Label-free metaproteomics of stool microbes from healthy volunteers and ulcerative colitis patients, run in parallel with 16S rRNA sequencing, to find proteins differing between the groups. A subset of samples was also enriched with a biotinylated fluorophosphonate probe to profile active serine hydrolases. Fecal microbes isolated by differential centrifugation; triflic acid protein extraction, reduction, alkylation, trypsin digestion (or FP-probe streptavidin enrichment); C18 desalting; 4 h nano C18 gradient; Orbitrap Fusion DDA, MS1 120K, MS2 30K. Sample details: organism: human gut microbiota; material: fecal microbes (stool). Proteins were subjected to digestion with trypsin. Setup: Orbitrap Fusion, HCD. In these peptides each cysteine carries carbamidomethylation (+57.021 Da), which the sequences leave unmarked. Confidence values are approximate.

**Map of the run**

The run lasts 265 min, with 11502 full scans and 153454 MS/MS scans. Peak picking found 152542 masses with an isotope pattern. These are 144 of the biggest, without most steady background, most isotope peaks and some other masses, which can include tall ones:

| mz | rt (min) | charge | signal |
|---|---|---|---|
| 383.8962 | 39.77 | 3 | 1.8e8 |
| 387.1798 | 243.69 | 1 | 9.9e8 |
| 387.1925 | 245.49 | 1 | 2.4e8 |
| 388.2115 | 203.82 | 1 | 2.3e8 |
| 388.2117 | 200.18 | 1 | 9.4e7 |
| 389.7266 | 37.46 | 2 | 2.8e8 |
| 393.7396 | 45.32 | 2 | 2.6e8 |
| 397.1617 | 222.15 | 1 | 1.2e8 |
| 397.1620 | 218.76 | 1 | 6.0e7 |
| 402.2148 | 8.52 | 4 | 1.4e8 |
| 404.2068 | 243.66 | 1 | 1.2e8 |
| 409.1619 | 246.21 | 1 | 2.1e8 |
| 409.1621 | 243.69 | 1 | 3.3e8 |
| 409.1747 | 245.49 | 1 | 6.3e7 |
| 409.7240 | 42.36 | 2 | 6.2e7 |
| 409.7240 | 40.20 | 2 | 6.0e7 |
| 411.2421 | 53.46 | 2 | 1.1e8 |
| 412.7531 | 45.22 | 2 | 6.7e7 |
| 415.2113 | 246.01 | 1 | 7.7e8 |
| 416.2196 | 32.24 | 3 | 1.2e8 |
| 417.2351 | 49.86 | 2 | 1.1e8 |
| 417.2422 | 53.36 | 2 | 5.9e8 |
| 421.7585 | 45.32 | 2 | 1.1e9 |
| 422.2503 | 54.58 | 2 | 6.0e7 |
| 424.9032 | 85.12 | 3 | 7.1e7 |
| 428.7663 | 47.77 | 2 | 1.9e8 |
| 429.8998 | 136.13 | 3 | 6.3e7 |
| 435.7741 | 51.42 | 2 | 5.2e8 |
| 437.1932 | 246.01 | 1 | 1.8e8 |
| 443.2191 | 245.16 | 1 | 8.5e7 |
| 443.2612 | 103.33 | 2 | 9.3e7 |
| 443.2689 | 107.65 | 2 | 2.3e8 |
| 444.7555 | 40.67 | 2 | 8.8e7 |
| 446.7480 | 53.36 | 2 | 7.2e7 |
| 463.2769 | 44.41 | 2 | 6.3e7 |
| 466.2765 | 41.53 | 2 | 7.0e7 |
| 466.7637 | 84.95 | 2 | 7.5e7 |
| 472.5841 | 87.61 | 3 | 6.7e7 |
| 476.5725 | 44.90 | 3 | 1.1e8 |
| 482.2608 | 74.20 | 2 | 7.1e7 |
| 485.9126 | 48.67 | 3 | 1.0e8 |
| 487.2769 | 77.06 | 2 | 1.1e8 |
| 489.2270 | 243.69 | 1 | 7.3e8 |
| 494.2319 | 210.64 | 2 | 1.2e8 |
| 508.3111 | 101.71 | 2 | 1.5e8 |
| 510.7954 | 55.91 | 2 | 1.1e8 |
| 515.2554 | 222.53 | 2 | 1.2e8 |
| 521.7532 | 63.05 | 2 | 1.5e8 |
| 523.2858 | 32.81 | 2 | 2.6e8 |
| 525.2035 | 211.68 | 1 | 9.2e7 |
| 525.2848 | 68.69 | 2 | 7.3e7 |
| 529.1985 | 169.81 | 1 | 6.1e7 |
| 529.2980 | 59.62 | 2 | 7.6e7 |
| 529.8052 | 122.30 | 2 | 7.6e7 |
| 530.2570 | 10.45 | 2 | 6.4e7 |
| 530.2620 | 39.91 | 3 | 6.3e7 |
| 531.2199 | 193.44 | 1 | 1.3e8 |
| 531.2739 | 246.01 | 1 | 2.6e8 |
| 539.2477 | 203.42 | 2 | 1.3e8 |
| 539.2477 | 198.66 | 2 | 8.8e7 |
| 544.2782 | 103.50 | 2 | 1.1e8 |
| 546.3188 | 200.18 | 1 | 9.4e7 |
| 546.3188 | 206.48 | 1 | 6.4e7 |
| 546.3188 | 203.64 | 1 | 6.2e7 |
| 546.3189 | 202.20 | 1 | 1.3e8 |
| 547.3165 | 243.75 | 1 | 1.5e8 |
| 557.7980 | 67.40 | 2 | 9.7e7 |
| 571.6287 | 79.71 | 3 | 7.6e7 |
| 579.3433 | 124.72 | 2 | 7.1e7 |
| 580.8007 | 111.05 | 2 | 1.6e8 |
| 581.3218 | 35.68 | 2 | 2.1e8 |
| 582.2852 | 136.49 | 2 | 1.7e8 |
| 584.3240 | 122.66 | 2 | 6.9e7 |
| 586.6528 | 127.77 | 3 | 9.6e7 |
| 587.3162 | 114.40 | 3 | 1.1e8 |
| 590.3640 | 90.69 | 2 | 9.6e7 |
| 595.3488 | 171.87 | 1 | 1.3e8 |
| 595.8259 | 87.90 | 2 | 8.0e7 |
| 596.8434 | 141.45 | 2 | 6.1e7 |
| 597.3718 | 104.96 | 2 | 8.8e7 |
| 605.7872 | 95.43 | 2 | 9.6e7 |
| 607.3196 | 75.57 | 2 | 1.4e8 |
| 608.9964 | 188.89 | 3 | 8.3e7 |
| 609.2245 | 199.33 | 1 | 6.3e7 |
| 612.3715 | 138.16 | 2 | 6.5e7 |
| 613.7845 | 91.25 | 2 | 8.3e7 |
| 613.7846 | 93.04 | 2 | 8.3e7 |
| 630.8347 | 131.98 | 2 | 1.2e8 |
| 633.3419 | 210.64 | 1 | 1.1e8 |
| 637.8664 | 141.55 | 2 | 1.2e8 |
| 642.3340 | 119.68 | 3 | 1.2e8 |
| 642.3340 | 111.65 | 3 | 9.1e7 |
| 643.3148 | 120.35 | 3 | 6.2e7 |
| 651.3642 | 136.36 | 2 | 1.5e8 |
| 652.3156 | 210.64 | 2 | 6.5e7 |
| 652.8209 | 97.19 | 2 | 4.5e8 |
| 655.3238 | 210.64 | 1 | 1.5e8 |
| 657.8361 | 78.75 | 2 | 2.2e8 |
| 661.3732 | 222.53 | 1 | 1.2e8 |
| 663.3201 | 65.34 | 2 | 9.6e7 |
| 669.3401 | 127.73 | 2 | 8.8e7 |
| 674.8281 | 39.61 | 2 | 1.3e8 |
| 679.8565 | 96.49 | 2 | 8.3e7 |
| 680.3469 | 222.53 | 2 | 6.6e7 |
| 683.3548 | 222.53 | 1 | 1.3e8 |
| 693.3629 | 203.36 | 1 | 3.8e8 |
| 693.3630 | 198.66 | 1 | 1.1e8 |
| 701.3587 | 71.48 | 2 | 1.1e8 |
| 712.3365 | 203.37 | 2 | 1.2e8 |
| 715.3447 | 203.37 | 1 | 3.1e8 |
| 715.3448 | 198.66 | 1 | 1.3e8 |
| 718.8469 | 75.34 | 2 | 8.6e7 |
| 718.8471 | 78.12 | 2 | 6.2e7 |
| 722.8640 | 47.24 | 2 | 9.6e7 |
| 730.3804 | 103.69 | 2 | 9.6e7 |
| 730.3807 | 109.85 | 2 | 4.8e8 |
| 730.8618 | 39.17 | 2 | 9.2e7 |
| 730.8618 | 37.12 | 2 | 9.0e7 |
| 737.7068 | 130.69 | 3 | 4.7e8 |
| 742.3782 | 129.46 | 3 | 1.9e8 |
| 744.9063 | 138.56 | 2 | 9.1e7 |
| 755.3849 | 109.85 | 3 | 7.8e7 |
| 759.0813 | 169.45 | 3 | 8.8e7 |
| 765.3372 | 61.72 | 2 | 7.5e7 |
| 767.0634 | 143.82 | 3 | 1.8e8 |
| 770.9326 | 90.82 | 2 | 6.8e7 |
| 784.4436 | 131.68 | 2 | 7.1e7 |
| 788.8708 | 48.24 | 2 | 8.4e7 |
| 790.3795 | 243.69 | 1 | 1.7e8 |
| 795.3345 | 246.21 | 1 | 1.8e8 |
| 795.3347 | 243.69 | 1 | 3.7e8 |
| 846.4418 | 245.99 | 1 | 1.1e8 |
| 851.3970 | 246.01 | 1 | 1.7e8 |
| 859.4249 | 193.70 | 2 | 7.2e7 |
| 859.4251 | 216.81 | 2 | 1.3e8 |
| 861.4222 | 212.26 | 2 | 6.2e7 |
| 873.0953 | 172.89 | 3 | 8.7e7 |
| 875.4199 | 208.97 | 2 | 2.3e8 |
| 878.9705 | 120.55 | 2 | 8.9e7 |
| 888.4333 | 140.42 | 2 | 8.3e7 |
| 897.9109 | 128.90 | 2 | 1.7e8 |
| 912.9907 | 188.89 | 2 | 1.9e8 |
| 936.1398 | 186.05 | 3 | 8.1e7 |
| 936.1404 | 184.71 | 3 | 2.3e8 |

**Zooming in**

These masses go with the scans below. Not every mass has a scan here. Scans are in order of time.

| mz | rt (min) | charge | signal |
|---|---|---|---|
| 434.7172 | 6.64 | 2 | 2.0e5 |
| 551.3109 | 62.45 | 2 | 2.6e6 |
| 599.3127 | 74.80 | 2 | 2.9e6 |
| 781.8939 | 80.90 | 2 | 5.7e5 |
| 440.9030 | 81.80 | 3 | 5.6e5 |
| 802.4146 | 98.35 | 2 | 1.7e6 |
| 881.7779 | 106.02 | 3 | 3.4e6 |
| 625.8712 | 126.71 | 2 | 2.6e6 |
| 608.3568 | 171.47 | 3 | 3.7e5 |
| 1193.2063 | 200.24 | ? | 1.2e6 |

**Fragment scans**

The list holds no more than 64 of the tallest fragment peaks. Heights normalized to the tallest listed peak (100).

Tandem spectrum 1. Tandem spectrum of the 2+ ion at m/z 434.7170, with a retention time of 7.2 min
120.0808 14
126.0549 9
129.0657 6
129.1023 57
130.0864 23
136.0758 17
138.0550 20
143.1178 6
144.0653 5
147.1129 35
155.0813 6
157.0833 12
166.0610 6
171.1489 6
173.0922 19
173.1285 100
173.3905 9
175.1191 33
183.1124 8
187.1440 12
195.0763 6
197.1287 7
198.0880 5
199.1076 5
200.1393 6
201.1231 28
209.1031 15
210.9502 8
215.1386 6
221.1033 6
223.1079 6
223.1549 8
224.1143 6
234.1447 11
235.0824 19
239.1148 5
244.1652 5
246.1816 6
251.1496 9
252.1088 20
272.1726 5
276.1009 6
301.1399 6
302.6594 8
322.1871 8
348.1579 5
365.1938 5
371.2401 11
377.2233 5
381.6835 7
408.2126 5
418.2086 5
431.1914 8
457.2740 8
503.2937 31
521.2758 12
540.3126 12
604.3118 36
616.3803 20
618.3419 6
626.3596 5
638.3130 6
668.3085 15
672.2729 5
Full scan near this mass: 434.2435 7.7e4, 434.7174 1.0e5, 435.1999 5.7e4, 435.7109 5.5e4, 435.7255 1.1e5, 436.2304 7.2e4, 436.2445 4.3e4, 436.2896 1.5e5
Candidate: no peptide assigned

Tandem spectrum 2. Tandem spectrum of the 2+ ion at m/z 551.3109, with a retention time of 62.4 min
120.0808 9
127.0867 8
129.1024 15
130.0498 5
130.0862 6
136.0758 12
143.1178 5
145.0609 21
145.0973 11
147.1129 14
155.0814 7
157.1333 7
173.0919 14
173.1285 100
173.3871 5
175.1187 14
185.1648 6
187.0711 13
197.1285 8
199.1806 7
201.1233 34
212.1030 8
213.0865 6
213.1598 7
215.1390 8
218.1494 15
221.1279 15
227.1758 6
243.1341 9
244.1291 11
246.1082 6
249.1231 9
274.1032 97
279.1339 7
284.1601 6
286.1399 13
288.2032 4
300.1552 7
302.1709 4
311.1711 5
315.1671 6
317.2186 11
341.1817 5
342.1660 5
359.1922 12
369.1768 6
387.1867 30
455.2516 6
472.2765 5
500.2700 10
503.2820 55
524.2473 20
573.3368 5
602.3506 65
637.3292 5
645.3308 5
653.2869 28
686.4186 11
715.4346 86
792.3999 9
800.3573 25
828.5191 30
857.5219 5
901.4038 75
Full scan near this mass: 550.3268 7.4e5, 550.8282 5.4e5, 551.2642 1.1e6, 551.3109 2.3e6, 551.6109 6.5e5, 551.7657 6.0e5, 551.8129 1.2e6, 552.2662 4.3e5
Candidate: SGEILVGEVAK, 99%
Fragment ions: 274.10: b3; 715.43: y7; 602.35: y6; 503.28: y5; 201.12: y2-17; 387.19: b4; 828.52: y8; 145.06: b2; 129.10: y1-18; 218.15: y2; 147.11: y1; 187.07: internal GE; 286.14: internal VGE; 359.19: a4; 317.22: y3; 500.27: b5; 243.13: internal EI; 215.14: internal EI-28; 300.16: internal GEI; 199.18: internal IL-28; 213.16: internal LV; 185.16: internal LV-28; 130.09: y1-17; 227.18: internal IL; 369.18: b4-18; 246.11: a3; 472.28: a5

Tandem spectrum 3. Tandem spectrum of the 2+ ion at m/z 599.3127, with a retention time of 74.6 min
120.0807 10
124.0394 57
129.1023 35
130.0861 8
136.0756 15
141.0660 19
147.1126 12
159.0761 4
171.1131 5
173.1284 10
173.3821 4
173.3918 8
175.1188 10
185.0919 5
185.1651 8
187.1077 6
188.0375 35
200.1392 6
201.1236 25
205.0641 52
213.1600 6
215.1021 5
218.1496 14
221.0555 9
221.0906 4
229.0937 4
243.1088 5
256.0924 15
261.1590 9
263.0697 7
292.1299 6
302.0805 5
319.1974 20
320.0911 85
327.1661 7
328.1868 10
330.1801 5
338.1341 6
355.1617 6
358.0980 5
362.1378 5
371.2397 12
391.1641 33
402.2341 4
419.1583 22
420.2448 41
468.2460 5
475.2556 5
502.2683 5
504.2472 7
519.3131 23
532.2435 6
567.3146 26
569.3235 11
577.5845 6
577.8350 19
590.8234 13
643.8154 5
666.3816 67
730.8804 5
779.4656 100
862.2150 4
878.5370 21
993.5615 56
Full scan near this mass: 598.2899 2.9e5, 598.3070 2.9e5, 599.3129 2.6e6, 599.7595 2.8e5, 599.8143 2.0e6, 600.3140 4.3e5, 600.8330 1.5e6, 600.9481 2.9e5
Candidate: GM(+15.99)DVIFVTTAK, 99%
Fragment ions: 779.47: y7; 320.09: b3; 666.38: y6; 993.56: y9; 205.06: b2; 420.24: y4; 129.10: y1-18; 391.16: a4; 567.31: p-64^2; 201.12: y2-17; 519.31: y5; 419.16: b4; 878.54: y8; 319.20: y3; 141.07: b2-64; 256.09: b3-64; 218.15: y2; 147.11: y1; 120.08: imm F; 328.19: internal DVI; 261.16: internal IF; 130.09: y1-17; 185.17: internal VI-28; 263.07: internal M(+15.99)D; 504.25: a5; 187.11: internal DV-28; 532.24: b5; 355.16: b4-64; 200.14: y2-18; 213.16: internal VI; 475.26: internal DVIF; 362.14: internal M(+15.99)DV; 468.25: b5-64; 215.10: internal DV; 302.08: b3-18; 402.23: y4-18

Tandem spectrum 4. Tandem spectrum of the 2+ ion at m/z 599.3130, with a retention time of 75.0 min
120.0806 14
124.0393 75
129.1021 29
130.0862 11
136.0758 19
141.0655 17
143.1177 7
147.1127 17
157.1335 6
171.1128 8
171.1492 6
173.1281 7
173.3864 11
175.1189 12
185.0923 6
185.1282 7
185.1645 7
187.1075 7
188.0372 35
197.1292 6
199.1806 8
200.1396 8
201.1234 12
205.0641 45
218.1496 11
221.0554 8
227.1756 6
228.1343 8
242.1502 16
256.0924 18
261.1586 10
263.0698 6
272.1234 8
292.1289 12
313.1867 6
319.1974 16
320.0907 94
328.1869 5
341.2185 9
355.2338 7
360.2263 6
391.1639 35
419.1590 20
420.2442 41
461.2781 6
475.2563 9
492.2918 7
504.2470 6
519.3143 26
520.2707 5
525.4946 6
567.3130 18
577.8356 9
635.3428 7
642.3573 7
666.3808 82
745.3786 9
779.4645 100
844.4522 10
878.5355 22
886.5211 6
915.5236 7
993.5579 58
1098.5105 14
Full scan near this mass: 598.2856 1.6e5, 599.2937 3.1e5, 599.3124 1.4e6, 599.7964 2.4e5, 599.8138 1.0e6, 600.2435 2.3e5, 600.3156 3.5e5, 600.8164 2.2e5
The same precursor as scan 3 and at about the same time. The peaks in common include scan 3's y2, y3, y4, y5, y6, y7, y8 and y9.
Candidate: GM(+15.99)DVIFVTTAK, 99%
Fragment ions: 779.46: y7; 320.09: b3; 666.38: y6; 993.56: y9; 205.06: b2; 420.24: y4; 391.16: a4; 129.10: y1-18; 519.31: y5; 878.54: y8; 419.16: b4; 256.09: b3-64; 567.31: p-64^2; 141.07: b2-64; 147.11: y1; 319.20: y3; 120.08: imm F; 201.12: y2-17; 218.15: y2; 130.09: y1-17; 261.16: internal IF; 475.26: internal DVIF; 200.14: y2-18; 263.07: internal M(+15.99)D; 461.28: internal IFVT; 360.23: internal VIF; 328.19: internal DVI

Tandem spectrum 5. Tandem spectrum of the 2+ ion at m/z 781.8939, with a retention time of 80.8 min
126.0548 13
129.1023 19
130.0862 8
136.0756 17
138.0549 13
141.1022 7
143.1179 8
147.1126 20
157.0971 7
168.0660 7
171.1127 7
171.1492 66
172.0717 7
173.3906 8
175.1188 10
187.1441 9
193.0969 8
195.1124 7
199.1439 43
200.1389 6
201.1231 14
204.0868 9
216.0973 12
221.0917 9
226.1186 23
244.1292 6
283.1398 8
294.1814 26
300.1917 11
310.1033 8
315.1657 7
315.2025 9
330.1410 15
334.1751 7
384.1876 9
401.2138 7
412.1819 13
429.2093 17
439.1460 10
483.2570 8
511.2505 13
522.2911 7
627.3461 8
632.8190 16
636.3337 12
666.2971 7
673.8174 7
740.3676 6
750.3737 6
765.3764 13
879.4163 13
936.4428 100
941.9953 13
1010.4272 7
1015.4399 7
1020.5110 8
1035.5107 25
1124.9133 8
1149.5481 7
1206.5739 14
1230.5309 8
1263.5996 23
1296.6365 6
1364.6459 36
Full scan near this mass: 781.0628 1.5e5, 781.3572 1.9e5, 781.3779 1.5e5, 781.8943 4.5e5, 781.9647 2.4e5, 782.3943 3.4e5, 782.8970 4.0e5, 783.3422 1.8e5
Candidate: VVTGGNVGNENDIFK, 99%
Fragment ions: 936.44: y8; 171.15: a2; 199.14: b2; 1364.65: y13; 294.18: y2; 1035.51: y9; 1263.60: y12; 147.11: y1; 129.10: y1-18; 330.14: internal TGGN; 1206.57: y11; 201.12: internal VT; 879.42: y7; 765.38: y6; 511.25: b6-17; 216.10: internal TGG; 636.33: y5; 300.19: b3; 130.09: y1-17; 627.35: b7; 522.29: y4; 157.10: internal VG; 673.82: y13-18^2; 315.17: internal VTGG; 172.07: internal GN; 1149.55: y10

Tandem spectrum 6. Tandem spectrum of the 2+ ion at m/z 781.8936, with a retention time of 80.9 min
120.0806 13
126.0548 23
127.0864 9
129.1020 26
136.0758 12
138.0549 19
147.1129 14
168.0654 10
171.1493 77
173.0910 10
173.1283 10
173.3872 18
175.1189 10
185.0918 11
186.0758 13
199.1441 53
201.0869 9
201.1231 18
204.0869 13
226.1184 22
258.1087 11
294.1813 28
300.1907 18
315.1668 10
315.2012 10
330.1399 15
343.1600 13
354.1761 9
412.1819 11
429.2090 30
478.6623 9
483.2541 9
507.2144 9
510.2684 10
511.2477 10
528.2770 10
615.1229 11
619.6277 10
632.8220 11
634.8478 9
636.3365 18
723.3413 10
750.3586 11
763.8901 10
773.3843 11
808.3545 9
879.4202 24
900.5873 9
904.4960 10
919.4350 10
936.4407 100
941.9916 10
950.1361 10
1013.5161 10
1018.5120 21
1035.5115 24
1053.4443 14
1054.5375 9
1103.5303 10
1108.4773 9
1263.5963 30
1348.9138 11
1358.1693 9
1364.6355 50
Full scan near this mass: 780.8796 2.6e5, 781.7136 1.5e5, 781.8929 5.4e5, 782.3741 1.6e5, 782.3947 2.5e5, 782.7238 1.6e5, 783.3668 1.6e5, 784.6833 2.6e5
Same precursor as scan 5 and at about the same time. The peaks in common include scan 5's y1, y2, y5, y7, y8, y9, y12 and y13.
Candidate: VVTGGNVGNENDIFK, 99%
Fragment ions: 936.44: y8; 171.15: a2; 199.14: b2; 1364.64: y13; 1263.60: y12; 294.18: y2; 129.10: y1-18; 879.42: y7; 1035.51: y9; 636.34: y5; 201.12: internal VT; 300.19: b3; 330.14: internal TGGN; 147.11: y1; 120.08: imm F; 343.16: internal NDI; 773.38: p-17^2; 510.27: b6-18; 173.13: internal VT-28; 315.17: internal VTGG; 511.25: b6-17; 528.28: b6

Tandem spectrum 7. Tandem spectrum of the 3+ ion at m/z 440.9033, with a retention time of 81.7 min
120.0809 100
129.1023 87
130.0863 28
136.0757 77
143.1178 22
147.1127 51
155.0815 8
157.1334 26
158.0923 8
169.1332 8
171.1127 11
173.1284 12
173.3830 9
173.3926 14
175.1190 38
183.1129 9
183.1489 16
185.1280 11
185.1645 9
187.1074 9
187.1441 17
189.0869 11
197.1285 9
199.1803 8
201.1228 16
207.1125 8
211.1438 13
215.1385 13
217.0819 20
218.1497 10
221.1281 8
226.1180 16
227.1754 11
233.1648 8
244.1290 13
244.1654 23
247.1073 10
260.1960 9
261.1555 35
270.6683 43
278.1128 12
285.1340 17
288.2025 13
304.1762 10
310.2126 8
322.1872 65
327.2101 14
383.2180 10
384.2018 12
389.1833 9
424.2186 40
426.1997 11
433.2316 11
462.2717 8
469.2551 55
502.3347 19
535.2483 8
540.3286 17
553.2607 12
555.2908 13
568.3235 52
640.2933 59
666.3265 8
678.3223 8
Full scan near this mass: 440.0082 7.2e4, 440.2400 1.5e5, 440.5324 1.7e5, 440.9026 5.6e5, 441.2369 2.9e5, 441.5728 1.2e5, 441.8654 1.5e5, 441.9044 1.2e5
Candidate: ALHFVISEYNK, 99%
Fragment ions: 120.08: imm F; 129.10: y1-18; 136.08: imm Y; 322.19: b3; 640.29: y5; 469.26: b4; 568.32: b5; 147.11: y1; 424.22: y3; 261.16: y2; 130.09: y1-17; 157.13: a2; 217.08: internal SE; 540.33: a5; 285.13: internal HF; 201.12: internal IS; 244.13: y2-17; 384.20: internal HFV; 173.13: internal IS-28; 278.11: internal YN; 553.26: y4; 189.09: internal SE-28; 185.13: b2; 304.18: b3-18; 183.11: internal IS-18; 535.25: y4-18

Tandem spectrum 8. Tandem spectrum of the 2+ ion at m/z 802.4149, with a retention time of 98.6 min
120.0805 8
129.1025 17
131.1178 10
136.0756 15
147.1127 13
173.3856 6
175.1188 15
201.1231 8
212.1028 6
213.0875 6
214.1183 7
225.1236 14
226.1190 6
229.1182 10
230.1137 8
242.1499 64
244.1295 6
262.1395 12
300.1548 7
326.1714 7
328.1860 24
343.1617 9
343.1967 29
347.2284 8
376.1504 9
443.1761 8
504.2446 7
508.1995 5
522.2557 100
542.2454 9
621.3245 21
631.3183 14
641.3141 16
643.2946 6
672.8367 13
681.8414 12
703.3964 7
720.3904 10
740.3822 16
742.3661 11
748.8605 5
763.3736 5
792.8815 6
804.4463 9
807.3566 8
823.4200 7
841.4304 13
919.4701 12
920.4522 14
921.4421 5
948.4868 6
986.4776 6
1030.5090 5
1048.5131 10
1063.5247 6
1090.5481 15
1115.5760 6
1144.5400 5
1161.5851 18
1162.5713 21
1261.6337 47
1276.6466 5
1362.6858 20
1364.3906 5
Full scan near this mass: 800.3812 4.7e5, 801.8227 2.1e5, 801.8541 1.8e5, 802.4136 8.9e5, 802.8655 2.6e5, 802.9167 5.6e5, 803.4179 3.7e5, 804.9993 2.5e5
Candidate: IQTPTDEVVVPYDK, 99%
Fragment ions: 522.26: y4; 242.15: b2; 1261.63: y11; 343.20: b3; 328.19: internal EVV; 621.32: y5; 1362.69: y12; 129.10: y1-18; 641.31: internal PTDEVV; 136.08: imm Y; 631.32: y11^2; 225.12: b2-17; 672.84: y12-18^2; 147.11: y1; 681.84: y12^2; 262.14: y2; 720.39: y6; 229.12: internal EV; 542.25: internal PTDEV; 376.15: internal PYD; 230.11: internal QT; 201.12: internal EV-28; 443.18: internal PTDE; 326.17: b3-17; 504.24: y4-18; 300.15: internal TPT; 244.13: y2-18; 212.10: internal QT-18; 1063.52: y9

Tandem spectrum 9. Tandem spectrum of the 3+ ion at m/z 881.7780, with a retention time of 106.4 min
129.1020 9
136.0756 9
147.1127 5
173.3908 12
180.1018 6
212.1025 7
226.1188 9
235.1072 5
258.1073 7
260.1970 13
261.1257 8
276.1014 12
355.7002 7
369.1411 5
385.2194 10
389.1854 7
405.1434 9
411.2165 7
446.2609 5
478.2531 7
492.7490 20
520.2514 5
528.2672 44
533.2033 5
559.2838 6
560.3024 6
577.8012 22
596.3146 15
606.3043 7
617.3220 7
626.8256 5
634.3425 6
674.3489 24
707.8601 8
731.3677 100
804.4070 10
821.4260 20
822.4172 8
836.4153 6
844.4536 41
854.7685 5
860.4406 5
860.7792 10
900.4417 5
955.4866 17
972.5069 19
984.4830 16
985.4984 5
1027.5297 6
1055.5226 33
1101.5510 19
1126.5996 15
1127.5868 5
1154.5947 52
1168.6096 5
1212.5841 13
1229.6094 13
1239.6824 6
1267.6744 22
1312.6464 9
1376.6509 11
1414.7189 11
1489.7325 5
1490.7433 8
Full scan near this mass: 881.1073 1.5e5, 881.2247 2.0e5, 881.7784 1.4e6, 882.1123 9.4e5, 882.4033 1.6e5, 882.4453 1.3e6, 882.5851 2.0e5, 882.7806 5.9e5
Candidate: VERPNPQYAVLMQ(+0.98)EQLGGANGELK via the M+1 peak, 35%; VERPNPQYAVLMQEQ(+0.98)LGGANGELK via the M+1 peak, 30%; VERPNPQYAVLMQEQLGGAN(+0.98)GELK via the M+1 peak, 20%
Fragment ions, taking the likeliest candidate: 1154.59: b10; 528.27: b9^2; 1055.52: b9; 1267.67: b11; 577.80: b10^2; 492.75: b8^2; 821.43: b7; 984.48: b8; 1126.60: a10; 596.31: b5; 260.20: y2; 804.41: b7-17; 385.22: b3; 136.08: imm Y; 129.10: y1-18; 411.22: b7^2; 634.34: b11^2; 560.30: y5; 1027.53: a9; 1239.68: a11; 559.28: internal PQYAV; 446.26: y4; 147.11: y1

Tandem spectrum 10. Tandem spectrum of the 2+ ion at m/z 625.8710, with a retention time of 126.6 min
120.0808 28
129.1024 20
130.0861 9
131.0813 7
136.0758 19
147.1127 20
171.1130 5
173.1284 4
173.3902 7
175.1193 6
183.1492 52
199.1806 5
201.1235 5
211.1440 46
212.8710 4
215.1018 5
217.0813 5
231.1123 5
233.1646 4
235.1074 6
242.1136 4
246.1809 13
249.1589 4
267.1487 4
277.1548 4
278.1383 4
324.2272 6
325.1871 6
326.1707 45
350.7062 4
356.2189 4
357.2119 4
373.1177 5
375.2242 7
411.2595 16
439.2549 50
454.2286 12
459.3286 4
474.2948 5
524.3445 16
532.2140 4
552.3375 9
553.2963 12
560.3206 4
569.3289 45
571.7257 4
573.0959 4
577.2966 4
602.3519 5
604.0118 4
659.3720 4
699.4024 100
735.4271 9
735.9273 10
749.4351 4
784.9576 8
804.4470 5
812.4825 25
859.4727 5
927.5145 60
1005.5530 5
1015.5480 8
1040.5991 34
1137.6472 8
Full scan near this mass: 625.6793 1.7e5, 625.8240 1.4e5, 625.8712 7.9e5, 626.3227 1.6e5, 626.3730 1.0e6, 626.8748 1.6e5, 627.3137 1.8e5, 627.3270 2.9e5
Candidate: LPIDIPAGVEVK, 99%
Fragment ions: 699.40: y7; 927.51: y9; 183.15: a2; 439.25: b4; 211.14: b2; 326.17: internal PID; 569.33: y11^2; 1040.60: y10; 812.48: y8; 147.11: y1; 129.10: y1-18; 524.34: a5; 411.26: a4; 246.18: y2; 553.30: internal PAGVEV; 454.23: internal PAGVE; 130.09: y1-17; 552.34: b5; 1137.65: y11; 375.22: y3; 325.19: internal PAGV; 324.23: b3; 602.35: y6; 1005.55: b10; 474.29: y4; 560.32: y11-18^2; 357.21: y3-18

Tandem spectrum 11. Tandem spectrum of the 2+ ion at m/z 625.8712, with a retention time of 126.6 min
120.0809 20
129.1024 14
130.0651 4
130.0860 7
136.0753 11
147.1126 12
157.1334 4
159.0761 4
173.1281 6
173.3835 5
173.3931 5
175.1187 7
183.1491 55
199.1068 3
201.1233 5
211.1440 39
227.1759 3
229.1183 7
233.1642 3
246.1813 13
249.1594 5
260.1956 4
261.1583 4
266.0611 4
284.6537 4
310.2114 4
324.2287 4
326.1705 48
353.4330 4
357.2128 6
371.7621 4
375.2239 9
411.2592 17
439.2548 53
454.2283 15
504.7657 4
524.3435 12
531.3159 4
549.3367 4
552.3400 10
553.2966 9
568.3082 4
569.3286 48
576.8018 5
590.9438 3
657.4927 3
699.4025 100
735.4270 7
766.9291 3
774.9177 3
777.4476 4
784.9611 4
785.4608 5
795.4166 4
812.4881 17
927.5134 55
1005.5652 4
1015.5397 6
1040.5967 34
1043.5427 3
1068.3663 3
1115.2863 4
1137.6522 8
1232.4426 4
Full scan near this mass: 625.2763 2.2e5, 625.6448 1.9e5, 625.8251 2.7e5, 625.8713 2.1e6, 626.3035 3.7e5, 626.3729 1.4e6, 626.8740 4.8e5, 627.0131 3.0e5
Same precursor as scan 10 and at about the same time. Shared peaks include scan 10's y2, y3, y7, y8, y9, y10, y11 and y11^2.
Candidate: LPIDIPAGVEVK, 99%
Fragment ions: 699.40: y7; 183.15: a2; 927.51: y9; 439.25: b4; 326.17: internal PID; 569.33: y11^2; 211.14: b2; 1040.60: y10; 411.26: a4; 812.49: y8; 454.23: internal PAGVE; 129.10: y1-18; 246.18: y2; 524.34: a5; 147.11: y1; 552.34: b5; 375.22: y3; 553.30: internal PAGVEV; 1137.65: y11; 229.12: internal ID; 130.09: y1-17; 357.21: y3-18; 201.12: internal ID-28; 531.32: y5; 1005.57: b10; 324.23: b3; 777.45: b8

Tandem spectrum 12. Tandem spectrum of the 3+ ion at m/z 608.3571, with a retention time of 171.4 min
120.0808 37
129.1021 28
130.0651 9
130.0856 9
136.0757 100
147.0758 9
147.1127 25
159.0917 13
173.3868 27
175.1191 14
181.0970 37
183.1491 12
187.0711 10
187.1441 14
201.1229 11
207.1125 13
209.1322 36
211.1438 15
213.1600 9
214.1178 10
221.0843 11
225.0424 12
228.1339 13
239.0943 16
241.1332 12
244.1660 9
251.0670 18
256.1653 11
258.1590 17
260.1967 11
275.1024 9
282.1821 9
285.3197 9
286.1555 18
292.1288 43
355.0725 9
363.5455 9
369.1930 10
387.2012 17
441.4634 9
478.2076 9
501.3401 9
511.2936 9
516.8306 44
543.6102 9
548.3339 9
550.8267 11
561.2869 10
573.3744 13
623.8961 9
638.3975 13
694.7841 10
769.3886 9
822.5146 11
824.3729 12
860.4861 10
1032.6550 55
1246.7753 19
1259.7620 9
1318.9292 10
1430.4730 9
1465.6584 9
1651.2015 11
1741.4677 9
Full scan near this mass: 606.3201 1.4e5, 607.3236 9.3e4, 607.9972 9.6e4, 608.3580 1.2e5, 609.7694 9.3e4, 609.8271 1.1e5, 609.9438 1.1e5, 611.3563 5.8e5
Candidate: YQWVTLPLAIHGVVVK, 99%
Fragment ions: 136.08: imm Y; 1032.66: y10; 516.83: y10^2; 292.13: b2; 129.10: y1-18; 147.11: y1; 1246.78: y12; 387.20: internal WVT; 159.09: imm W; 573.37: y11^2; 638.40: y6; 822.51: y8; 256.17: internal GVV; 369.19: internal WVT-18; 623.90: y12^2; 282.18: internal PLA; 130.09: y1-17; 478.21: b3; 501.34: y5; 275.10: b2-17

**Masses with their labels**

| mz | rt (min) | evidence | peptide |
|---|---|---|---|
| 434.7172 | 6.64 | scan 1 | unknown |
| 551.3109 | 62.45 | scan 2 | SGEILVGEVAK |
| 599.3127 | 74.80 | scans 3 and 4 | GM(+15.99)DVIFVTTAK |
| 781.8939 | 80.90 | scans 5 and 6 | VVTGGNVGNENDIFK |
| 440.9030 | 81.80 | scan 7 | ALHFVISEYNK |
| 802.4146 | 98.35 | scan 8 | IQTPTDEVVVPYDK |
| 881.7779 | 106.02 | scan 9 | VERPNPQYAVLMQ(+0.98)EQLGGANGELK via the M+1 peak (uncertain) |
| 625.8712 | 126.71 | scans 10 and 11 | LPIDIPAGVEVK |
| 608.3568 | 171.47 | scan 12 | YQWVTLPLAIHGVVVK |
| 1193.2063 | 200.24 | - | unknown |